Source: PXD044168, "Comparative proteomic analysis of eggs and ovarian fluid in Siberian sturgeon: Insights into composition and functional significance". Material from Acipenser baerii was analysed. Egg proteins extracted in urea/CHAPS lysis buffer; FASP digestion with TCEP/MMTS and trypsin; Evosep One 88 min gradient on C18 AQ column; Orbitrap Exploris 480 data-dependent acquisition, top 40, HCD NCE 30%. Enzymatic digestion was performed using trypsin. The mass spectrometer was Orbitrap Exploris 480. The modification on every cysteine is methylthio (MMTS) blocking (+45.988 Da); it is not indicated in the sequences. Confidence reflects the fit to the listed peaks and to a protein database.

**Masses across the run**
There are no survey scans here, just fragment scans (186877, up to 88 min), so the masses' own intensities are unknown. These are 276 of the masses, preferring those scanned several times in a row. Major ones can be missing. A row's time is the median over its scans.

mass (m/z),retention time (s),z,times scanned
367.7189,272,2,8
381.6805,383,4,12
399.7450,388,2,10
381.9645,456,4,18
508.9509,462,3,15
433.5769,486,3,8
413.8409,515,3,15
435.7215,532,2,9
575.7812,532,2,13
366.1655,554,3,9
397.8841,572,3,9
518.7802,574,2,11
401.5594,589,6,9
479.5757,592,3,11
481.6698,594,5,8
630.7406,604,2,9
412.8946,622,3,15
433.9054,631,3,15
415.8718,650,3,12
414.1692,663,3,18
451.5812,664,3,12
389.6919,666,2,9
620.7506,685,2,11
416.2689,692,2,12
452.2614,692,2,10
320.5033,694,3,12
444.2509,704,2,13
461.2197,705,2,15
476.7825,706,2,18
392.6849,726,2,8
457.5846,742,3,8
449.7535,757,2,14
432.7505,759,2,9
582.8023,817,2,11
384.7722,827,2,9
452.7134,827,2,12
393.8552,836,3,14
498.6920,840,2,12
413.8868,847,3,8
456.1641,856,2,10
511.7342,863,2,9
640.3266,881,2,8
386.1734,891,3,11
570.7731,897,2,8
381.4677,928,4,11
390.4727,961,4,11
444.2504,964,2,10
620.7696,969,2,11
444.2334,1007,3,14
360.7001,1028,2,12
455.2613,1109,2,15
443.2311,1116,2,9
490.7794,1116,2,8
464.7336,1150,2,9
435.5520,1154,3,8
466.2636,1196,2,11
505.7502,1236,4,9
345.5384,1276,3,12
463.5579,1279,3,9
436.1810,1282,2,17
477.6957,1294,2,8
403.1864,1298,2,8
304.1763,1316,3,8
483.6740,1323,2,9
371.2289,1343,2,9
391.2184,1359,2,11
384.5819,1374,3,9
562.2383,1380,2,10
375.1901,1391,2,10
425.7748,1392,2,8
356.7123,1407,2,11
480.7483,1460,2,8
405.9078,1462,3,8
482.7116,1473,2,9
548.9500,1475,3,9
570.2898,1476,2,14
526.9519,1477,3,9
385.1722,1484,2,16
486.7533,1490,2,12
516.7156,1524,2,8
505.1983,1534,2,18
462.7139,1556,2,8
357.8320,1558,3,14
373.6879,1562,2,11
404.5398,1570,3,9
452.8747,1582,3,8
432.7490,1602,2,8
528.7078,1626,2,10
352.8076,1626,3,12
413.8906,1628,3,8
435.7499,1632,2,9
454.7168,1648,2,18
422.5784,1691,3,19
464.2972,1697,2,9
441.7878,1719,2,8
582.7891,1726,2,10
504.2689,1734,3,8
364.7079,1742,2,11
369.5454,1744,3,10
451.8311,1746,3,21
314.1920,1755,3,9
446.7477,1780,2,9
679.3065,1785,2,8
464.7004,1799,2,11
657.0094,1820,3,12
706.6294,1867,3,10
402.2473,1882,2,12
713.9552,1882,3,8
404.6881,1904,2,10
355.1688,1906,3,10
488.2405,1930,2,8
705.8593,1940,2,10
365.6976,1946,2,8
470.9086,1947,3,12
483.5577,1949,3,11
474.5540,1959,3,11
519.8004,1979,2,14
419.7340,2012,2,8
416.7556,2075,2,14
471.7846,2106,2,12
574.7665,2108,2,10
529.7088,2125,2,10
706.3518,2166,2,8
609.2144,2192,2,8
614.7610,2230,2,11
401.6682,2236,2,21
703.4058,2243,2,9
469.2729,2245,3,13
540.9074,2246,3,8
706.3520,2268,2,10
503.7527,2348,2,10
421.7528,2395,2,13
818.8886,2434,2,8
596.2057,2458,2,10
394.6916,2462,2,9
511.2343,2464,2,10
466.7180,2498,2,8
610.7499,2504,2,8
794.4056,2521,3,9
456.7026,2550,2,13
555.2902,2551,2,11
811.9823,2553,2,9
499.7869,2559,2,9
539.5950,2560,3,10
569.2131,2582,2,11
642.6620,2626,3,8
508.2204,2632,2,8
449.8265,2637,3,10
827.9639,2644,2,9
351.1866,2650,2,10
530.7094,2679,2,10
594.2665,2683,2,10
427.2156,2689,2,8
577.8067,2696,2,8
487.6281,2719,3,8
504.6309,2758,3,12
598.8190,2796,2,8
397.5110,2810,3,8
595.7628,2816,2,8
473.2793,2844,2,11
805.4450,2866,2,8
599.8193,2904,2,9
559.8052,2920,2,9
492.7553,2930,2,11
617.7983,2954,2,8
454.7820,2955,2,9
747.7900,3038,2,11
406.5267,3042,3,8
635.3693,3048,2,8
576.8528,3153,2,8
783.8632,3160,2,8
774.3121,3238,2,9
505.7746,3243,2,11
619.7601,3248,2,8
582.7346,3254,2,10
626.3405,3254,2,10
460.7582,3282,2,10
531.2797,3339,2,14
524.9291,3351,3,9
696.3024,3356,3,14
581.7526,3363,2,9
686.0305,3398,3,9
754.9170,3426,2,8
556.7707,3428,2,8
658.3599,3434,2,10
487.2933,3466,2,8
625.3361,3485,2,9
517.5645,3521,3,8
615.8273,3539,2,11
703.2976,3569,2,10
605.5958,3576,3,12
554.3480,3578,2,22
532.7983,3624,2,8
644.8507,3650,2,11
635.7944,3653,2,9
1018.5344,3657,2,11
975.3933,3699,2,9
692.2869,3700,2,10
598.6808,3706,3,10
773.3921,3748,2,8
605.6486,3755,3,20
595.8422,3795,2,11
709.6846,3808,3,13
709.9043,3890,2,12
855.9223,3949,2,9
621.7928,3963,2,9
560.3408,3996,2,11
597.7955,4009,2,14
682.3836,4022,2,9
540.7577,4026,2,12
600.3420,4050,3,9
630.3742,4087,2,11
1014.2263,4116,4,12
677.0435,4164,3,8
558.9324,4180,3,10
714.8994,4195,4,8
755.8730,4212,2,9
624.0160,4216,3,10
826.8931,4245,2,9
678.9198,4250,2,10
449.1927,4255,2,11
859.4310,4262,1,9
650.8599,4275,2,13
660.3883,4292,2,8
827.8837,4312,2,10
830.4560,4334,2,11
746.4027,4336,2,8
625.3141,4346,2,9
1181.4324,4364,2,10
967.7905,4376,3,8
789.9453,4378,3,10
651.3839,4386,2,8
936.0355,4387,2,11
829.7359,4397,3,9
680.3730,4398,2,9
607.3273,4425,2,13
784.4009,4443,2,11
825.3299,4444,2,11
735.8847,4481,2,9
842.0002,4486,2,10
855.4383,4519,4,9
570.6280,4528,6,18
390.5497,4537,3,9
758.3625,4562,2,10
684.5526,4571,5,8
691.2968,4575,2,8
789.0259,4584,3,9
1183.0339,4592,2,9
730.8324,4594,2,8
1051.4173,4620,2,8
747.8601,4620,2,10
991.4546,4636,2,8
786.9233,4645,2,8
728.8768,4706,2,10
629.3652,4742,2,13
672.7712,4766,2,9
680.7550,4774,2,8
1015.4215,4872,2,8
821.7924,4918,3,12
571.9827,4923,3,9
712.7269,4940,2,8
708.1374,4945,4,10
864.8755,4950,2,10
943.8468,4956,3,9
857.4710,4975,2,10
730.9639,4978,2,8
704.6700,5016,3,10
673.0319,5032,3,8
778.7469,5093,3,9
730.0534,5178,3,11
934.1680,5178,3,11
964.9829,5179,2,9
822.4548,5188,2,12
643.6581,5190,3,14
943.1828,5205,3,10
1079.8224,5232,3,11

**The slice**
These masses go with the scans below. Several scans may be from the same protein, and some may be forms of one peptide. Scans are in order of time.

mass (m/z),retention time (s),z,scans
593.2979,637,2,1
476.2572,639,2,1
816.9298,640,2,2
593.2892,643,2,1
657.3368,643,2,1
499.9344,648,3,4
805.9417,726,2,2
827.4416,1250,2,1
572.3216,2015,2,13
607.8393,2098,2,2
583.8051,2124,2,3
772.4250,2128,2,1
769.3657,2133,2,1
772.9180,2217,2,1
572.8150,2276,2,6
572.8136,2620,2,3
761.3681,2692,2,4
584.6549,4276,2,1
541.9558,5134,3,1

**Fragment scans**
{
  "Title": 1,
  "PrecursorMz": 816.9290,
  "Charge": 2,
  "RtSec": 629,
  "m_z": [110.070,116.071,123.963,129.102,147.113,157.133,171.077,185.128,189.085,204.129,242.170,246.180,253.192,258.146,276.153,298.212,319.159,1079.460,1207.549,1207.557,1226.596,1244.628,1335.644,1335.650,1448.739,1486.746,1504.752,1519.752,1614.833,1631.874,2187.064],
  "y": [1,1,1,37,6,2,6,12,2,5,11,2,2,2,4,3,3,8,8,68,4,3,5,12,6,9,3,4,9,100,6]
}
Top hit: IALKPSHSSEATIEK with a sodium ion in place of a proton (+21.982 Da) (unlocalised) (prob. 90%)
From: Vitellogenin (E1AW13, Acipenser baerii)
Explained peaks:
1207.557 → y11
129.102 → y1-H2O
185.128 → b2
1335.650 → y12
1486.746 → b14
147.113 → y1
1448.739 → y13
1519.752 → y14
1226.596 → b12-H2O
276.153 → y2
298.212 → b3
1244.628 → b12
157.133 → a2
258.146 → y2-H2O
110.070 → Imm-H

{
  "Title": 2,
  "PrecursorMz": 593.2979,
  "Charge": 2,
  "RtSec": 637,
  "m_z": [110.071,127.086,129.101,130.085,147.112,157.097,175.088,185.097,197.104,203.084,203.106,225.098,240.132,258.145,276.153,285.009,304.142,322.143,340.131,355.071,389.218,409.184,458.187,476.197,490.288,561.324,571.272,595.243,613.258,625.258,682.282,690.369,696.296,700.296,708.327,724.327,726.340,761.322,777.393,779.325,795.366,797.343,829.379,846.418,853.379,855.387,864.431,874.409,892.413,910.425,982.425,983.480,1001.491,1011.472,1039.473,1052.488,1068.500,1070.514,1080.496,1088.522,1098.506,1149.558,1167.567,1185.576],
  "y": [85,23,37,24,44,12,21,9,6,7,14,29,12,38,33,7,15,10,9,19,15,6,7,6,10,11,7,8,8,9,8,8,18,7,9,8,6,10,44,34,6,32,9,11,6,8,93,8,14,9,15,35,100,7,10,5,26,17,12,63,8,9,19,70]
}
Against scan 1, the neutral mass is about 447.26 Da lighter. Recurring here: that scan's y1 and y2. Shifted by that mass: scan 1's b14 to 1039.473 (b10 here), y13 to 1001.491 (y9 here).
Top hit: PSHSSEATIEK (prob. 90%)
From: Vitellogenin (E1AW13, Acipenser baerii)
Explained peaks:
1001.491 → y9
864.431 → y8
110.071 → Imm-H
1185.576 → p
1088.522 → y10
147.112 → y1
777.393 → y7
258.145 → y2-H2O
129.101 → y1-H2O
983.480 → y9-H2O
779.325 → b8-H2O
276.153 → y2
797.343 → b8
225.098 → internal SH
130.085 → y1-NH3
696.296 → b7
1070.514 → y10-H2O
304.142 → b3-H2O
892.413 → b9-H2O
157.097 → a2
846.418 → y8-H2O
561.324 → y5
1039.473 → b10
490.288 → y4
910.425 → b9
625.258 → b6
690.369 → y6
1011.472 → a10
409.184 → b4
197.104 → internal SH-CO

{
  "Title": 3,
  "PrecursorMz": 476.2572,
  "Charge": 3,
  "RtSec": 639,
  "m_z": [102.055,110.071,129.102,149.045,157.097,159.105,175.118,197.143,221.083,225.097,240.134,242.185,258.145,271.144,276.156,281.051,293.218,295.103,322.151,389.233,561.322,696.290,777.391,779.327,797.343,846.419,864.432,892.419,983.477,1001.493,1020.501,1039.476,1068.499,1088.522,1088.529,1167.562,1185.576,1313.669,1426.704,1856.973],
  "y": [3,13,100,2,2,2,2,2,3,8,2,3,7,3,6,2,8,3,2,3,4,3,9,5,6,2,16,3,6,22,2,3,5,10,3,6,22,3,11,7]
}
Compared with scan 2, this peptide measures about 241.17 Da heavier. Shared peaks include scan 2's y2, y5, y7, y8, y9 and y10.
Top hit: LKPSHSSEATIEK (prob. 99%)
From: Vitellogenin (E1AW13, Acipenser baerii)
Explained peaks:
129.102 → y1-H2O
1001.493 → y9
1185.576 → y11
864.432 → y8
110.071 → Imm-H
1088.522 → y10
777.391 → y7
225.097 → internal SH
258.145 → y2-H2O
276.156 → y2
1167.562 → y11-H2O
983.477 → y9-H2O
561.322 → y5
389.233 → y3
242.185 → b2
102.055 → Imm-E
1313.669 → y12
846.419 → y8-H2O
322.151 → internal PSH
1020.501 → b10-H2O

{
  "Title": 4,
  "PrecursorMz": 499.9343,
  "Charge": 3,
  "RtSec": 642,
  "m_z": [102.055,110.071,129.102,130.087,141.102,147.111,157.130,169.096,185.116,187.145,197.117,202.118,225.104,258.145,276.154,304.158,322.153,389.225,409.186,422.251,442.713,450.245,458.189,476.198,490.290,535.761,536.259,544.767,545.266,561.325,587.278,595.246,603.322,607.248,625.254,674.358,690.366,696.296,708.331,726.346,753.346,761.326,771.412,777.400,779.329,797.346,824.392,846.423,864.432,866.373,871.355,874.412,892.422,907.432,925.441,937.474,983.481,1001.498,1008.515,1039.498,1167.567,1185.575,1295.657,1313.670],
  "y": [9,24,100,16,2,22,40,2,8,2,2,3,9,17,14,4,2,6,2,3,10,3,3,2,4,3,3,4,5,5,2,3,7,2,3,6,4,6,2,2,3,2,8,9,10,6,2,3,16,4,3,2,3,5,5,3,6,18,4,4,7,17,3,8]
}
Relative to scan 3, this peptide measures about 71.03 Da heavier. Shared peaks include scan 3's y2, y5, y7, y8, y9, y11 and y12.
Top hit: ALKPSHSSEATIEK (prob. 99%)
From: Vitellogenin (E1AW13, Acipenser baerii)
Explained peaks:
129.102 → y1-H2O
110.071 → Imm-H
147.111 → y1
1001.498 → y9
258.145 → y2-H2O
1185.575 → y11
864.432 → y8
130.087 → y1-NH3
276.154 → y2
777.400 → y7
102.055 → Imm-E
1313.670 → y12
1167.567 → y11-H2O
983.481 → y9-H2O
561.325 → y5
490.290 → y4
1008.515 → b10
544.767 → y10++
690.366 → y6
937.474 → b9
1295.657 → y12-H2O
536.259 → y10-H2O++ M+1
625.254 → internal PSHSSE
535.761 → y10-H2O++
846.423 → y8-H2O
450.245 → internal KPSH
322.153 → internal PSH
409.186 → internal PSHS

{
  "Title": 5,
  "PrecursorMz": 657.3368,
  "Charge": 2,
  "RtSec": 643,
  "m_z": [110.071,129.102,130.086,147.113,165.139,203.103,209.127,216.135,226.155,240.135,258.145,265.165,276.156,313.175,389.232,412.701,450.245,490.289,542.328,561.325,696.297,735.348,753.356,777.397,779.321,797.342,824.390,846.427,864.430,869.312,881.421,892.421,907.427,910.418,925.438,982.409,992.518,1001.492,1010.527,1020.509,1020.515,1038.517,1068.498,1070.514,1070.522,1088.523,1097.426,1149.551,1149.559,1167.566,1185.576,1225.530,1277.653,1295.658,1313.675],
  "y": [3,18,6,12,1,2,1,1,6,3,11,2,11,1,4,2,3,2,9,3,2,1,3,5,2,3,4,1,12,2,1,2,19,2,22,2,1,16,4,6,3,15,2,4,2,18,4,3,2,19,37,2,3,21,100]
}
Compared with scan 3, this peptide measures about 113.09 Da lighter. The peaks in common include scan 3's y2, y5, y7, y8, y9, y10 and y11.
Top hit: KPSHSSEATIEK (prob. 99%)
From: Vitellogenin (E1AW13, Acipenser baerii)
Explained peaks:
1313.675 → p
1185.576 → y11
925.438 → b9
1167.566 → b11
907.427 → b9-H2O
1088.523 → y10
129.102 → y1-H2O
1001.492 → y9
1038.517 → b10
864.430 → y8
147.113 → y1
276.156 → y2
258.145 → y2-H2O
1020.509 → b10-H2O
130.086 → y1-NH3
226.155 → b2
777.397 → y7
824.390 → b8
1010.527 → a10
1070.514 → y10-H2O
450.245 → b4
110.071 → Imm-H
1149.551 → b11-H2O
561.325 → y5
753.356 → b7
490.289 → y4
412.701 → b8++
846.427 → y8-H2O
209.127 → b2-NH3
735.348 → b7-H2O

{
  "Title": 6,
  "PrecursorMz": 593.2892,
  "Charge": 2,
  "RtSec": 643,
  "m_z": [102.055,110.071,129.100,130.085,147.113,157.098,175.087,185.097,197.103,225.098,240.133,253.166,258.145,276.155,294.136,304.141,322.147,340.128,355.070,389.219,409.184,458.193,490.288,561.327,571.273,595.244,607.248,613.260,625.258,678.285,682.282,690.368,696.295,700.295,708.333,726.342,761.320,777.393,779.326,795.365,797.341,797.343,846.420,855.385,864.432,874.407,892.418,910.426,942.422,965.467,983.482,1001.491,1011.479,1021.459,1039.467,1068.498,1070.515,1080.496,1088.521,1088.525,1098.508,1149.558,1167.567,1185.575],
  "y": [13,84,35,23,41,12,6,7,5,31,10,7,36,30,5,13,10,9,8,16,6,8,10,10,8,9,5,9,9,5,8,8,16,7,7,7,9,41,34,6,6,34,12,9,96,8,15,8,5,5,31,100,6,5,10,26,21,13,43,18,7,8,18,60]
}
The same precursor as scan 2 and at about the same time. Shared peaks include that scan's y2, y4, y5, y6, y7, y8, y9 and y10.
Top hit: PSHSSEATIEK (prob. 99%)
From: Vitellogenin (E1AW13, Acipenser baerii)
Explained peaks:
1001.491 → y9
864.432 → y8
110.071 → Imm-H
1185.575 → p
1088.521 → y10
777.393 → y7
147.113 → y1
258.145 → y2-H2O
779.326 → b8-H2O
797.343 → b8
225.098 → internal SH
983.482 → y9-H2O
276.155 → y2
130.085 → y1-NH3
1070.515 → y10-H2O
696.295 → b7
892.418 → b9-H2O
102.055 → Imm-E
304.141 → b3-H2O
157.098 → a2
846.420 → y8-H2O
561.327 → y5
1039.467 → b10
490.288 → y4
625.258 → b6
910.426 → b9
690.368 → y6
1011.479 → a10
409.184 → b4
607.248 → b6-H2O
1021.459 → b10-H2O
678.285 → b7-H2O
197.103 → internal SH-CO

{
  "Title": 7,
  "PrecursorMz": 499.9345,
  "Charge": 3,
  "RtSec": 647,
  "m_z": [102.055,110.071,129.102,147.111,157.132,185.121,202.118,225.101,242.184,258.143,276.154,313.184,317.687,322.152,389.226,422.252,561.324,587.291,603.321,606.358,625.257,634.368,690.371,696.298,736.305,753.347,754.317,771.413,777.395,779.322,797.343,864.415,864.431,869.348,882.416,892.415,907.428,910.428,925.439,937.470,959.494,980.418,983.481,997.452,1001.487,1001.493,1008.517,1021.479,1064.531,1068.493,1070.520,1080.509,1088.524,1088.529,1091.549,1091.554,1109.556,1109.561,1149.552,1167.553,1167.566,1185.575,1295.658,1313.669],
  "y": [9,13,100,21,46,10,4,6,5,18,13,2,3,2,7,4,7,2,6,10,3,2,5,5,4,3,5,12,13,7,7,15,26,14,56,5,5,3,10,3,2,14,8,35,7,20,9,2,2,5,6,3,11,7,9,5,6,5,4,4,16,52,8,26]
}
The same precursor as scan 4 and at about the same time. Shared peaks include scan 4's y2, y5, y6, y7, y8, y9, y11 and y12.
Top hit: ALKPSHSSEATIEK (prob. 99%)
From: Vitellogenin (E1AW13, Acipenser baerii)
Explained peaks:
129.102 → y1-H2O
1185.575 → y11
157.132 → a2
1313.669 → y12
864.431 → y8
147.111 → y1
258.143 → y2-H2O
1167.566 → y11-H2O
777.395 → y7
110.071 → Imm-H
276.154 → y2
1088.524 → y10
1091.549 → b11-H2O
1008.517 → b10
102.055 → Imm-E
1295.658 → y12-H2O
983.481 → y9-H2O
561.324 → y5
1001.487 → y9
1070.520 → y10-H2O
603.321 → b12-NH3++
690.371 → y6
1109.561 → b11
242.184 → internal LK
625.257 → internal PSHSSE
937.470 → b9
317.687 → b6++
322.152 → internal PSH
634.368 → b6

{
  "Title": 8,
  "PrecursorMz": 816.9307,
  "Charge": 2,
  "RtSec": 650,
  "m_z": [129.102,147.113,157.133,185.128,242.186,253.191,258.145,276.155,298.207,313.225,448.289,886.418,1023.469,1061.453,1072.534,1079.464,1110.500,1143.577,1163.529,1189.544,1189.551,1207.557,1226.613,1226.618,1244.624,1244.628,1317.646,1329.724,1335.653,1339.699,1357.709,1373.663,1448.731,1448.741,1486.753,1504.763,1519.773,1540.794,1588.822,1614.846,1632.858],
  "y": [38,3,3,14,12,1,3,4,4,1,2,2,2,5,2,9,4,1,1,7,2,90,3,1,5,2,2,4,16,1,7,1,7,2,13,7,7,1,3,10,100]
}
Same precursor as scan 1 and at about the same time. The peaks in common include that scan's b12, b14, y1, y2, y11, y12, y13 and y14.
Top hit: IALKPSHSSEATIEK + a sodium ion in place of a proton (+21.982 Da) (site open) (prob. 90%)
From: Vitellogenin (E1AW13, Acipenser baerii)
Explained peaks:
1632.858 → p
1207.557 → y11
129.102 → y1-H2O
1335.653 → y12
185.128 → b2
1486.753 → b14
242.186 → internal LK
1189.544 → y11-H2O
1448.731 → y13
1519.773 → y14
1357.709 → b13
1244.624 → b12
1110.500 → y10
276.155 → y2
157.133 → a2
258.145 → y2-H2O
147.113 → y1
1226.613 → b12-H2O
886.418 → y8
1023.469 → y9
1317.646 → y12-H2O
1072.534 → b10
1339.699 → b13-H2O
1143.577 → b11
313.225 → internal ALK

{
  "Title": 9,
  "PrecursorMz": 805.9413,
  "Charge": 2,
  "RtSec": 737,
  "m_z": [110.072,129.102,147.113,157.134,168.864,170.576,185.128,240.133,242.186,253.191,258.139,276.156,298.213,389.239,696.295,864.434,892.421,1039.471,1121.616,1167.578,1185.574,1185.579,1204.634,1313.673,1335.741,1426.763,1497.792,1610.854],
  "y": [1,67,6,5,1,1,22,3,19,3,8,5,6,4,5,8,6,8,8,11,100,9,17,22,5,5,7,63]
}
Against scan 1, this peptide measures about 21.98 Da lighter. Shared peaks include scan 1's b2, b3, y1 and y2. Shifted by that mass: scan 1's y11 to 1185.574, y12 to 1313.673, y13 to 1426.763, y14 to 1497.792.
Top hit: IALKPSHSSEATIEK (prob. 99%)
From: Vitellogenin (E1AW13, Acipenser baerii)
Explained peaks:
1185.574 → y11
129.102 → y1-H2O
185.128 → b2
1313.673 → y12
242.186 → internal LK
1204.634 → b12-H2O
1167.578 → y11-H2O
864.434 → y8
1121.616 → b11
1497.792 → y14
147.113 → y1
298.213 → b3
276.156 → y2
1335.741 → b13
157.134 → a2
1426.763 → y13
389.239 → y3
110.072 → Imm-H

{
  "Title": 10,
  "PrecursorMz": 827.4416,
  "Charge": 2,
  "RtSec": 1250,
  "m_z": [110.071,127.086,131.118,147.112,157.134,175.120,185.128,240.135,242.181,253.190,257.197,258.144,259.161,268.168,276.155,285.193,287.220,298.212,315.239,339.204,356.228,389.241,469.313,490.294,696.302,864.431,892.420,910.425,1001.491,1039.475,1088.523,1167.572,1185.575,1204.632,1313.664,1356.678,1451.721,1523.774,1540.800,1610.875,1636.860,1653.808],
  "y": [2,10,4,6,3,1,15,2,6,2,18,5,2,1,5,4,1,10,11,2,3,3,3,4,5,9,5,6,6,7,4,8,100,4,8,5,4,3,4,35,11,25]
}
Against scan 9, this peptide measures about 43.00 Da heavier. Recurring here: that scan's b2, b3, y1, y2, y3, y8 and y11. Moved by the same mass: scan 9's y12 to 1356.678, y14 to 1540.800.
Top hit: IALK(+43.01)PSHSSEATIEK (prob. 90%)
From: Vitellogenin (E1AW13, Acipenser baerii)
Explained peaks:
1185.575 → y11
257.197 → internal LK(+43.01)-CO
185.128 → b2
298.212 → b3
864.431 → y8
1167.572 → y11-H2O
147.112 → y1
1001.491 → y9
1356.678 → y12
258.144 → y2-H2O
276.155 → y2
1540.800 → y14
285.193 → internal LK(+43.01)
1088.523 → y10
469.313 → b4
1523.774 → y14-NH3
356.228 → internal ALK(+43.01)
389.241 → y3
157.134 → a2
110.071 → Imm-H

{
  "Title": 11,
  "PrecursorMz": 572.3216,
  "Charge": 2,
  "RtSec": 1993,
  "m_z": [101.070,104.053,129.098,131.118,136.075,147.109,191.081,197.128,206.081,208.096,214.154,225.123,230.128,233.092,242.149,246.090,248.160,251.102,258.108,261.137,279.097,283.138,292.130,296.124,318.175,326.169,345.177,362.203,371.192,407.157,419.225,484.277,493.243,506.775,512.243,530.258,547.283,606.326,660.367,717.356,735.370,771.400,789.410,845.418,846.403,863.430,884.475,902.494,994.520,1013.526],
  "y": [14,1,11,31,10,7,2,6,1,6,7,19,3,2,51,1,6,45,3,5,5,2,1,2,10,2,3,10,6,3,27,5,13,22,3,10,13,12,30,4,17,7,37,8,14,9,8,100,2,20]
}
Top hit: IQLELQTGNK (prob. 99%)
From: Vitellogenin (E1AW13, Acipenser baerii)
Explained peaks:
902.494 → y8
242.149 → b2
789.410 → y7
660.367 → y6
419.225 → y4
506.775 → y9-H2O++
1013.526 → y9-NH3
225.123 → b2-NH3
101.070 → Imm-Q
547.283 → y5
318.175 → y3
530.258 → y5-NH3
884.475 → y8-H2O
214.154 → a2
771.400 → y7-H2O
371.192 → internal QLE
484.277 → b4
Likely interfering peptide: DYQELMNTK/2 at m/z 571.26, with y2 248.160, b2 279.097, y3 362.203, b3 407.157, y4 493.243, y5 606.326, y6 735.370, y7 863.430

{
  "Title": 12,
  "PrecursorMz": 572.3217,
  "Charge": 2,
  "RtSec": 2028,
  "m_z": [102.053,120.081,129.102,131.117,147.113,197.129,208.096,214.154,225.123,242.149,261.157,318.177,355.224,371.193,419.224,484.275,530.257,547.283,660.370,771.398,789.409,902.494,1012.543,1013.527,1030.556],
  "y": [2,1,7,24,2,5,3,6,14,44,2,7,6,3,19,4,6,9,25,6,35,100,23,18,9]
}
Same precursor as scan 11. Shared peaks include scan 11's b2, b4, y3, y4, y5, y6, y7 and y8.
Top hit: IQLELQTGNK (prob. 99%)
From: Vitellogenin (E1AW13, Acipenser baerii)
Explained peaks:
902.494 → y8
242.149 → b2
789.409 → y7
660.370 → y6
1012.543 → y9-H2O
419.224 → y4
1013.527 → y9-NH3
225.123 → b2-NH3
1030.556 → y9
547.283 → y5
318.177 → y3
129.102 → y1-H2O
214.154 → a2
530.257 → y5-NH3
771.398 → y7-H2O
484.275 → b4
371.193 → internal QLE
147.113 → y1
261.157 → y2

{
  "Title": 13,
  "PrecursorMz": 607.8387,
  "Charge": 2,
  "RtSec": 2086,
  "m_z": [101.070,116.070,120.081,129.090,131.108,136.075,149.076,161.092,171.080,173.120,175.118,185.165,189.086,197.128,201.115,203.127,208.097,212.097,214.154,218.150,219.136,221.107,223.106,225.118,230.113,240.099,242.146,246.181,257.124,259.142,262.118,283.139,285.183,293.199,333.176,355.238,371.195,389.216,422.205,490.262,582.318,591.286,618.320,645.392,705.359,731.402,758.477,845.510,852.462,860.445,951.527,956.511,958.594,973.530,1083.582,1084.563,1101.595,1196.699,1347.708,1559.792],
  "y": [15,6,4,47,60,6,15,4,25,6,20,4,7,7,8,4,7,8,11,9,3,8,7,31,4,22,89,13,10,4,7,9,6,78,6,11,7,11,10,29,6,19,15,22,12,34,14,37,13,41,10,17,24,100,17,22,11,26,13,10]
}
Compared with scan 12, this peptide measures about 71.03 Da heavier. Recurring here: scan 12's b2. Shifted by that mass: that scan's y1 to 218.150 (y2 here), y3 to 389.216 (y4 here), y4 to 490.262 (y5 here), y5 to 618.320 (y6 here), y6 to 731.402 (y7 here).
Top hit: IQLELQTGNKA (prob. 99%)
From: Vitellogenin (E1AW13, Acipenser baerii)
Explained peaks:
973.530 → y9
242.146 → b2
860.445 → y8
731.402 → y7
490.262 → y5
1084.563 → y10-NH3
1083.582 → y10-H2O
956.511 → y9-NH3
101.070 → Imm-Q
618.320 → y6
389.216 → y4
1101.595 → y10
355.238 → b3
214.154 → a2
218.150 → y2
371.195 → internal QLE

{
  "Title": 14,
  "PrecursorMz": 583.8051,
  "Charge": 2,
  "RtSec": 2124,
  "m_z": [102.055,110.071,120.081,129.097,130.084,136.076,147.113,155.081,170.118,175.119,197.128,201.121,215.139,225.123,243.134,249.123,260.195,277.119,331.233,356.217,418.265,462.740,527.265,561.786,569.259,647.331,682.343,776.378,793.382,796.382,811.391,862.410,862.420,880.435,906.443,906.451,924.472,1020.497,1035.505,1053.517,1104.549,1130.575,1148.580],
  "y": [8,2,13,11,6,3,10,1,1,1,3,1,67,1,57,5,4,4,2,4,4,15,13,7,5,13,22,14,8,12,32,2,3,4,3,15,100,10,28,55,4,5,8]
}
Top hit: unassigned

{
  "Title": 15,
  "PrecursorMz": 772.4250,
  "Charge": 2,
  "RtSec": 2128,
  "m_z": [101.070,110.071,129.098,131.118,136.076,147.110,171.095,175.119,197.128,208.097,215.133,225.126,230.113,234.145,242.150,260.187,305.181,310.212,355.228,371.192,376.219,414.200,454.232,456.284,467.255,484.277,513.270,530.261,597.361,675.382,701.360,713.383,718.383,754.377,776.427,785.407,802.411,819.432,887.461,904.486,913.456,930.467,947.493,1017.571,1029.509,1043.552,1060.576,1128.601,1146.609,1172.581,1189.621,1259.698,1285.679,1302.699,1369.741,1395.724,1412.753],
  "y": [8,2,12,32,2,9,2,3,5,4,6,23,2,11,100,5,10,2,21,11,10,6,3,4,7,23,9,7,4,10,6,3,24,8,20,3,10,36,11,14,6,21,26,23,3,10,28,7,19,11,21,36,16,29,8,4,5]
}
Compared with scan 13, the neutral mass is about 329.17 Da heavier. The peaks in common include scan 13's b2. Shifted by that mass: scan 13's y4 to 718.383 (y7 here), y5 to 819.432 (y8 here), y6 to 947.493 (y9 here), y7 to 1060.576 (y10 here), y8 to 1189.621 (y11 here).
Top hit: IQLELQTGNK(+43.01)AASK (prob. 90%)
From: Vitellogenin (E1AW13, Acipenser baerii)
Explained peaks:
242.150 → b2
819.432 → y8
1302.699 → y12
1060.576 → y10
947.493 → y9
718.383 → y7
484.277 → b4
225.126 → b2-NH3
930.467 → y9-NH3
1189.621 → y11
1285.679 → y12-NH3
234.145 → y2
1172.581 → y11-NH3
371.192 → internal QLE
1043.552 → y10-NH3
376.219 → y4
802.411 → y8-NH3
305.181 → y3
101.070 → Imm-Q
467.255 → b4-NH3
701.360 → y7-NH3
1412.753 → y13-H2O
597.361 → b5
456.284 → a4
230.113 → internal QT

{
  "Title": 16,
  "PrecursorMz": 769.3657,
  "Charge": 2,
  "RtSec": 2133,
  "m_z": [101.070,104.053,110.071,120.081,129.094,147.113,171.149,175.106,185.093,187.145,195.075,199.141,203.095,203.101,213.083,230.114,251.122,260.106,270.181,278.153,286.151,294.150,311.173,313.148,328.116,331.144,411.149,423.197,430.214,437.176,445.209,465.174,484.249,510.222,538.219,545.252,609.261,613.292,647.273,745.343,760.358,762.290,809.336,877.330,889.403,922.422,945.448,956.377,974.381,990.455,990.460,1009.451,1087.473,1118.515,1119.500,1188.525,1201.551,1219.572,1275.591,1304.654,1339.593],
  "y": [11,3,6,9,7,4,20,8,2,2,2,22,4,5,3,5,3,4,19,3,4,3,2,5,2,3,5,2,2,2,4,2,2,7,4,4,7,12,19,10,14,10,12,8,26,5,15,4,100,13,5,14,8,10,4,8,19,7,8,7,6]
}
Top hit: VVAMQSLAEADEM(+15.99)K (prob. 99%)
From: Vitellogenin (E1AW13, Acipenser baerii)
Explained peaks:
199.141 → b2
171.149 → a2
270.181 → b3
1009.451 → y9
760.358 → p-H2O++
809.336 → y7
101.070 → Imm-Q
745.343 → y7-CH4SO
1275.591 → y12-CH4SO
609.261 → y5
1339.593 → y12
922.422 → y8
538.219 → y4
1119.500 → y10-H2O
147.113 → y1
294.150 → y2
331.144 → internal AMQ
104.053 → Imm-M
423.197 → y3
430.214 → internal VAMQ

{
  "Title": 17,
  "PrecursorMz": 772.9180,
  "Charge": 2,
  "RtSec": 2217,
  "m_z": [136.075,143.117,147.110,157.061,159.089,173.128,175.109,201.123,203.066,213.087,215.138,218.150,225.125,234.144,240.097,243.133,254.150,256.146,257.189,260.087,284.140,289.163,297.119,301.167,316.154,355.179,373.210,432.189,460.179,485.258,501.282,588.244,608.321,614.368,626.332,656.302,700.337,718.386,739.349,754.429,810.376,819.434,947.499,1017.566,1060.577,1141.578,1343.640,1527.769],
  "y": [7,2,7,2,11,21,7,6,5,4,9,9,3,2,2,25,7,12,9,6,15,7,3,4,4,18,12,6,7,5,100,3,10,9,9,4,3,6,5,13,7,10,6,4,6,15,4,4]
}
Top hit: IELELQTGNK(+43.01)AASK (prob. 85%) or none of these (prob. 15%)
From: Vitellogenin (E1AW13, Acipenser baerii) (or a close relative)
Explained peaks:
243.133 → b2
819.434 → y8
215.138 → a2
147.110 → y1
1060.577 → y10
718.386 → y7
947.499 → y9
485.258 → b4
225.125 → b2-H2O
234.144 → y2

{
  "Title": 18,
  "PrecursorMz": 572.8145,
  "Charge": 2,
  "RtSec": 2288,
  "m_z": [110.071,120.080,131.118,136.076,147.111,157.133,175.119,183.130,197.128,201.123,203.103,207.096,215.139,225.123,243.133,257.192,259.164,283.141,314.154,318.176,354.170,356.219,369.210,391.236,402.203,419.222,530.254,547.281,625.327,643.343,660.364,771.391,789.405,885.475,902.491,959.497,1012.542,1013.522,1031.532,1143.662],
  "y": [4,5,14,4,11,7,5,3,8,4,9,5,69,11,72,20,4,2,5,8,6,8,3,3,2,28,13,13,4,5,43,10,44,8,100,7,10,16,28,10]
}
Relative to scan 17, the neutral mass is about 400.21 Da lighter. Recurring here: that scan's b2 and y1. Shifted by that mass: scan 17's y7 to 318.176 (y3 here), y8 to 419.222 (y4 here), y9 to 547.281 (y5 here), y10 to 660.364 (y6 here).
Top hit: IELELQTGNK (prob. 99%)
From: Vitellogenin (E1AW13, Acipenser baerii) (or a close relative)
Explained peaks:
902.491 → y8
243.133 → b2
215.139 → a2
789.405 → y7
660.364 → y6
1031.532 → y9
419.222 → y4
1013.522 → y9-H2O
530.254 → y5-NH3
547.281 → y5
147.111 → y1
225.123 → b2-H2O
771.391 → y7-H2O
356.219 → b3
318.176 → y3
643.343 → y6-NH3

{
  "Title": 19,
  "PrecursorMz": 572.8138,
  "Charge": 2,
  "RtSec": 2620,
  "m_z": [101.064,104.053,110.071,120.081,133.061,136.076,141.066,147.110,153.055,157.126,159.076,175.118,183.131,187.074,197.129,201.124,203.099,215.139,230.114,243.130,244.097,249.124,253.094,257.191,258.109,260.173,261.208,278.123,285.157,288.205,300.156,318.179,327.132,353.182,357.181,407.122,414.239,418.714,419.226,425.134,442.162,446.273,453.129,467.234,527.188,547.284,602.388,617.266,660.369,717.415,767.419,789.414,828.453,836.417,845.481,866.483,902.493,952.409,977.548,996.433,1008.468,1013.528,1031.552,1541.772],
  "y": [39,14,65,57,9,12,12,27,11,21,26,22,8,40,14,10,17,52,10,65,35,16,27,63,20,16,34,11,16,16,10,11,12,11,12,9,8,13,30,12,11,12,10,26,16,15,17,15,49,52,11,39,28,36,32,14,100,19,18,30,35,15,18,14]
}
Same precursor as scan 18, but 6 min later. Recurring here: that scan's y1, y3, y4, y5, y6, y7, y8 and y9.
Top hit: IELELQTGNK (prob. 99%)
From: Vitellogenin (E1AW13, Acipenser baerii) (or a close relative)
Explained peaks:
902.493 → y8
243.130 → b2
215.139 → a2
660.369 → y6
789.414 → y7
419.226 → y4
147.110 → y1
1031.552 → y9
547.284 → y5
1013.528 → y9-H2O
318.179 → y3

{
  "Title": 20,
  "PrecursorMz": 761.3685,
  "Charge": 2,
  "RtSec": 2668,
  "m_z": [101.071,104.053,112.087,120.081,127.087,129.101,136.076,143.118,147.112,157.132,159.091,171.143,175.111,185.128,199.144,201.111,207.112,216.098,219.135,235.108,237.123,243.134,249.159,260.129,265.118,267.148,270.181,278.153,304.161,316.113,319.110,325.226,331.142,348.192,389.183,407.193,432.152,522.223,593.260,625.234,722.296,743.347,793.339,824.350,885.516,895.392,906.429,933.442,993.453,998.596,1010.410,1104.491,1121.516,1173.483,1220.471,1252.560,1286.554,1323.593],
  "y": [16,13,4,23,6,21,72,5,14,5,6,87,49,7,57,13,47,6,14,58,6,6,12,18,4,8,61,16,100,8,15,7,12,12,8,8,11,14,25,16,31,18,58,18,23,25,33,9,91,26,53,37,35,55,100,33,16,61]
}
Against scan 16, this peptide measures about 15.99 Da lighter. Recurring here: that scan's b2, b3 and y1. Shifted by that mass: that scan's y2 to 278.153, y3 to 407.193, y4 to 522.223, y5 to 593.260, y7 to 793.339.
Top hit: VVAMQSLAEADEMK (prob. 99%)
From: Vitellogenin (E1AW13, Acipenser baerii)
Explained peaks:
993.453 → y9
270.181 → b3
1323.593 → y12
793.339 → y7
199.144 → b2
1104.491 → y10-NH3
1121.516 → y10
1252.560 → y11
906.429 → y8
722.296 → y6
593.260 → y5
129.101 → y1-H2O
101.071 → Imm-Q
278.153 → y2
147.112 → y1
522.223 → y4
104.053 → Imm-M
331.142 → internal AMQ
389.183 → y3-H2O
316.113 → internal EAD
407.193 → y3

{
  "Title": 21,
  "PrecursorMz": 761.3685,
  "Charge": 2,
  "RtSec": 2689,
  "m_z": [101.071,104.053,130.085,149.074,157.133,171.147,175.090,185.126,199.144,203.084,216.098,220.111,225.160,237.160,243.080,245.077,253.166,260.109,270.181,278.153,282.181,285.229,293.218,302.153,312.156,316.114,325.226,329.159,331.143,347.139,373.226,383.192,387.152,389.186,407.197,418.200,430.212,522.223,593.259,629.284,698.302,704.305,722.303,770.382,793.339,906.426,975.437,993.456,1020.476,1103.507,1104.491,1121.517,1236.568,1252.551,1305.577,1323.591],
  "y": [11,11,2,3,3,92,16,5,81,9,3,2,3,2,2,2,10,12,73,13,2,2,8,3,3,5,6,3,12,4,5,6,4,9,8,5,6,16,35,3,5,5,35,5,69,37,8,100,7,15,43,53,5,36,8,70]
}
The same precursor as scan 20 and at about the same time. The peaks in common include scan 20's y5, y6, y7, y8, y9, y10, y11 and y12.
Top hit: VVAMQSLAEADEMK (prob. 99%)
From: Vitellogenin (E1AW13, Acipenser baerii)
Explained peaks:
993.456 → y9
171.147 → a2
199.144 → b2
270.181 → b3
1323.591 → y12
793.339 → y7
1121.517 → y10
1104.491 → y10-NH3
906.426 → y8
1252.551 → y11
722.303 → y6
593.259 → y5
522.223 → y4
175.090 → internal AM-CO
1103.507 → y10-H2O
278.153 → y2
331.143 → internal AMQ
104.053 → Imm-M
101.071 → Imm-Q
203.084 → internal AM
389.186 → y3-H2O
407.197 → y3
1305.577 → y12-H2O
975.437 → y9-H2O
430.212 → internal VAMQ
316.114 → internal EAD
347.139 → internal MQS
387.152 → internal AEAD
216.098 → internal QS
302.153 → internal VAM
130.085 → y1-NH3
245.077 → internal DE

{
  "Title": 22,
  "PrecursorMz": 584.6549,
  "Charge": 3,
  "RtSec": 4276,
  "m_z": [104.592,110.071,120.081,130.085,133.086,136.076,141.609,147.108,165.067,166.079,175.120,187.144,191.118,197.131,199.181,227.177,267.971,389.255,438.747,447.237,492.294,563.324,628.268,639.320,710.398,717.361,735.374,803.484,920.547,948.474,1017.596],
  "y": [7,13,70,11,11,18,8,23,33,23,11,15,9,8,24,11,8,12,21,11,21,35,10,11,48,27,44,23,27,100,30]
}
Top hit: KFLGDSSPPIFAFVAR (prob. 90%)
From: Vitellogenin (E1AW13, Acipenser baerii)
Explained peaks:
120.081 → Imm-F
710.398 → y6
735.374 → b7
563.324 → y5
1017.596 → y9
717.361 → b7-H2O
920.547 → y8
492.294 → y4
389.255 → b3
175.120 → y1

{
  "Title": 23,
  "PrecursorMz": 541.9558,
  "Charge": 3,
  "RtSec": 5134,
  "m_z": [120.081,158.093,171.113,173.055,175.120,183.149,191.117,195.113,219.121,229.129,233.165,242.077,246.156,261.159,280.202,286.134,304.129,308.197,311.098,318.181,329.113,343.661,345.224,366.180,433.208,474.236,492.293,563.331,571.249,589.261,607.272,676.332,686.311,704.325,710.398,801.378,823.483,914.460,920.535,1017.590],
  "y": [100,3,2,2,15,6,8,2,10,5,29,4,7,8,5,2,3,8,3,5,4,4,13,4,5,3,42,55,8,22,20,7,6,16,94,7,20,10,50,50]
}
Compared with scan 22, this peptide measures about 128.10 Da lighter. The peaks in common include scan 22's y1, y4, y5, y6, y8 and y9. Moved by the same mass: scan 22's b3 to 261.159 (b2 here), b7 to 607.272 (b6 here).
Top hit: FLGDSSPPIFAFVAR (prob. 99%)
From: Vitellogenin (E1AW13, Acipenser baerii)
Explained peaks:
120.081 → Imm-F
710.398 → y6
563.331 → y5
920.535 → y8
1017.590 → y9
492.293 → y4
233.165 → a2
589.261 → b6-H2O
823.483 → y7
607.272 → b6
704.325 → b7
175.120 → y1
345.224 → y3
914.460 → b9
308.197 → internal PPI
261.159 → b2
676.332 → a7
246.156 → y2
801.378 → b8
686.311 → b7-H2O
433.208 → b4
229.129 → y2-NH3
318.181 → b3
366.180 → internal FAF
158.093 → y1-NH3
173.055 → internal GD
171.113 → internal LG
195.113 → internal PP

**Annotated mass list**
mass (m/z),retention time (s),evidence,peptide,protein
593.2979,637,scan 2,PSHSSEATIEK,Vitellogenin (E1AW13)
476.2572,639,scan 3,LKPSHSSEATIEK,Vitellogenin (E1AW13)
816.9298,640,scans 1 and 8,IALKPSHSSEATIEK with a sodium ion in place of a proton (+21.982 Da) (unlocalised),Vitellogenin (E1AW13)
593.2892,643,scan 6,PSHSSEATIEK,Vitellogenin (E1AW13)
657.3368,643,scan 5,KPSHSSEATIEK,Vitellogenin (E1AW13)
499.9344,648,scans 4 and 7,ALKPSHSSEATIEK,Vitellogenin (E1AW13)
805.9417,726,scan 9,IALKPSHSSEATIEK,Vitellogenin (E1AW13)
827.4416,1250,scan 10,IALK(+43.01)PSHSSEATIEK,Vitellogenin (E1AW13)
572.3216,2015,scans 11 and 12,IQLELQTGNK,Vitellogenin (E1AW13)
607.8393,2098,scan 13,IQLELQTGNKA,Vitellogenin (E1AW13)
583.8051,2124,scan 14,unknown,-
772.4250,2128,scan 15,IQLELQTGNK(+43.01)AASK,Vitellogenin (E1AW13)
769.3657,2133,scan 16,VVAMQSLAEADEM(+15.99)K,Vitellogenin (E1AW13)
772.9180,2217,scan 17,IELELQTGNK(+43.01)AASK,Vitellogenin (E1AW13) (or a close relative)
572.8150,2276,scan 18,IELELQTGNK,Vitellogenin (E1AW13) (or a close relative)
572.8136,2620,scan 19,IELELQTGNK,Vitellogenin (E1AW13) (or a close relative)
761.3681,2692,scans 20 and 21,VVAMQSLAEADEMK,Vitellogenin (E1AW13)
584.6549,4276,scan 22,KFLGDSSPPIFAFVAR,Vitellogenin (E1AW13)
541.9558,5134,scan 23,FLGDSSPPIFAFVAR,Vitellogenin (E1AW13)

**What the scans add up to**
- Scans 1, 2, 3, 4, 5, 6, 7, 8, 9, 10, 11, 12, 13, 15, 16, 17, 18, 19, 20, 21, 22 and 23: 13 peptides of Vitellogenin (E1AW13, Acipenser baerii). These scans cover residues 1015-1043, 1047-1060 and 1274-1289 of its 1669 residues. 2 of the peptides could also come from a close relative.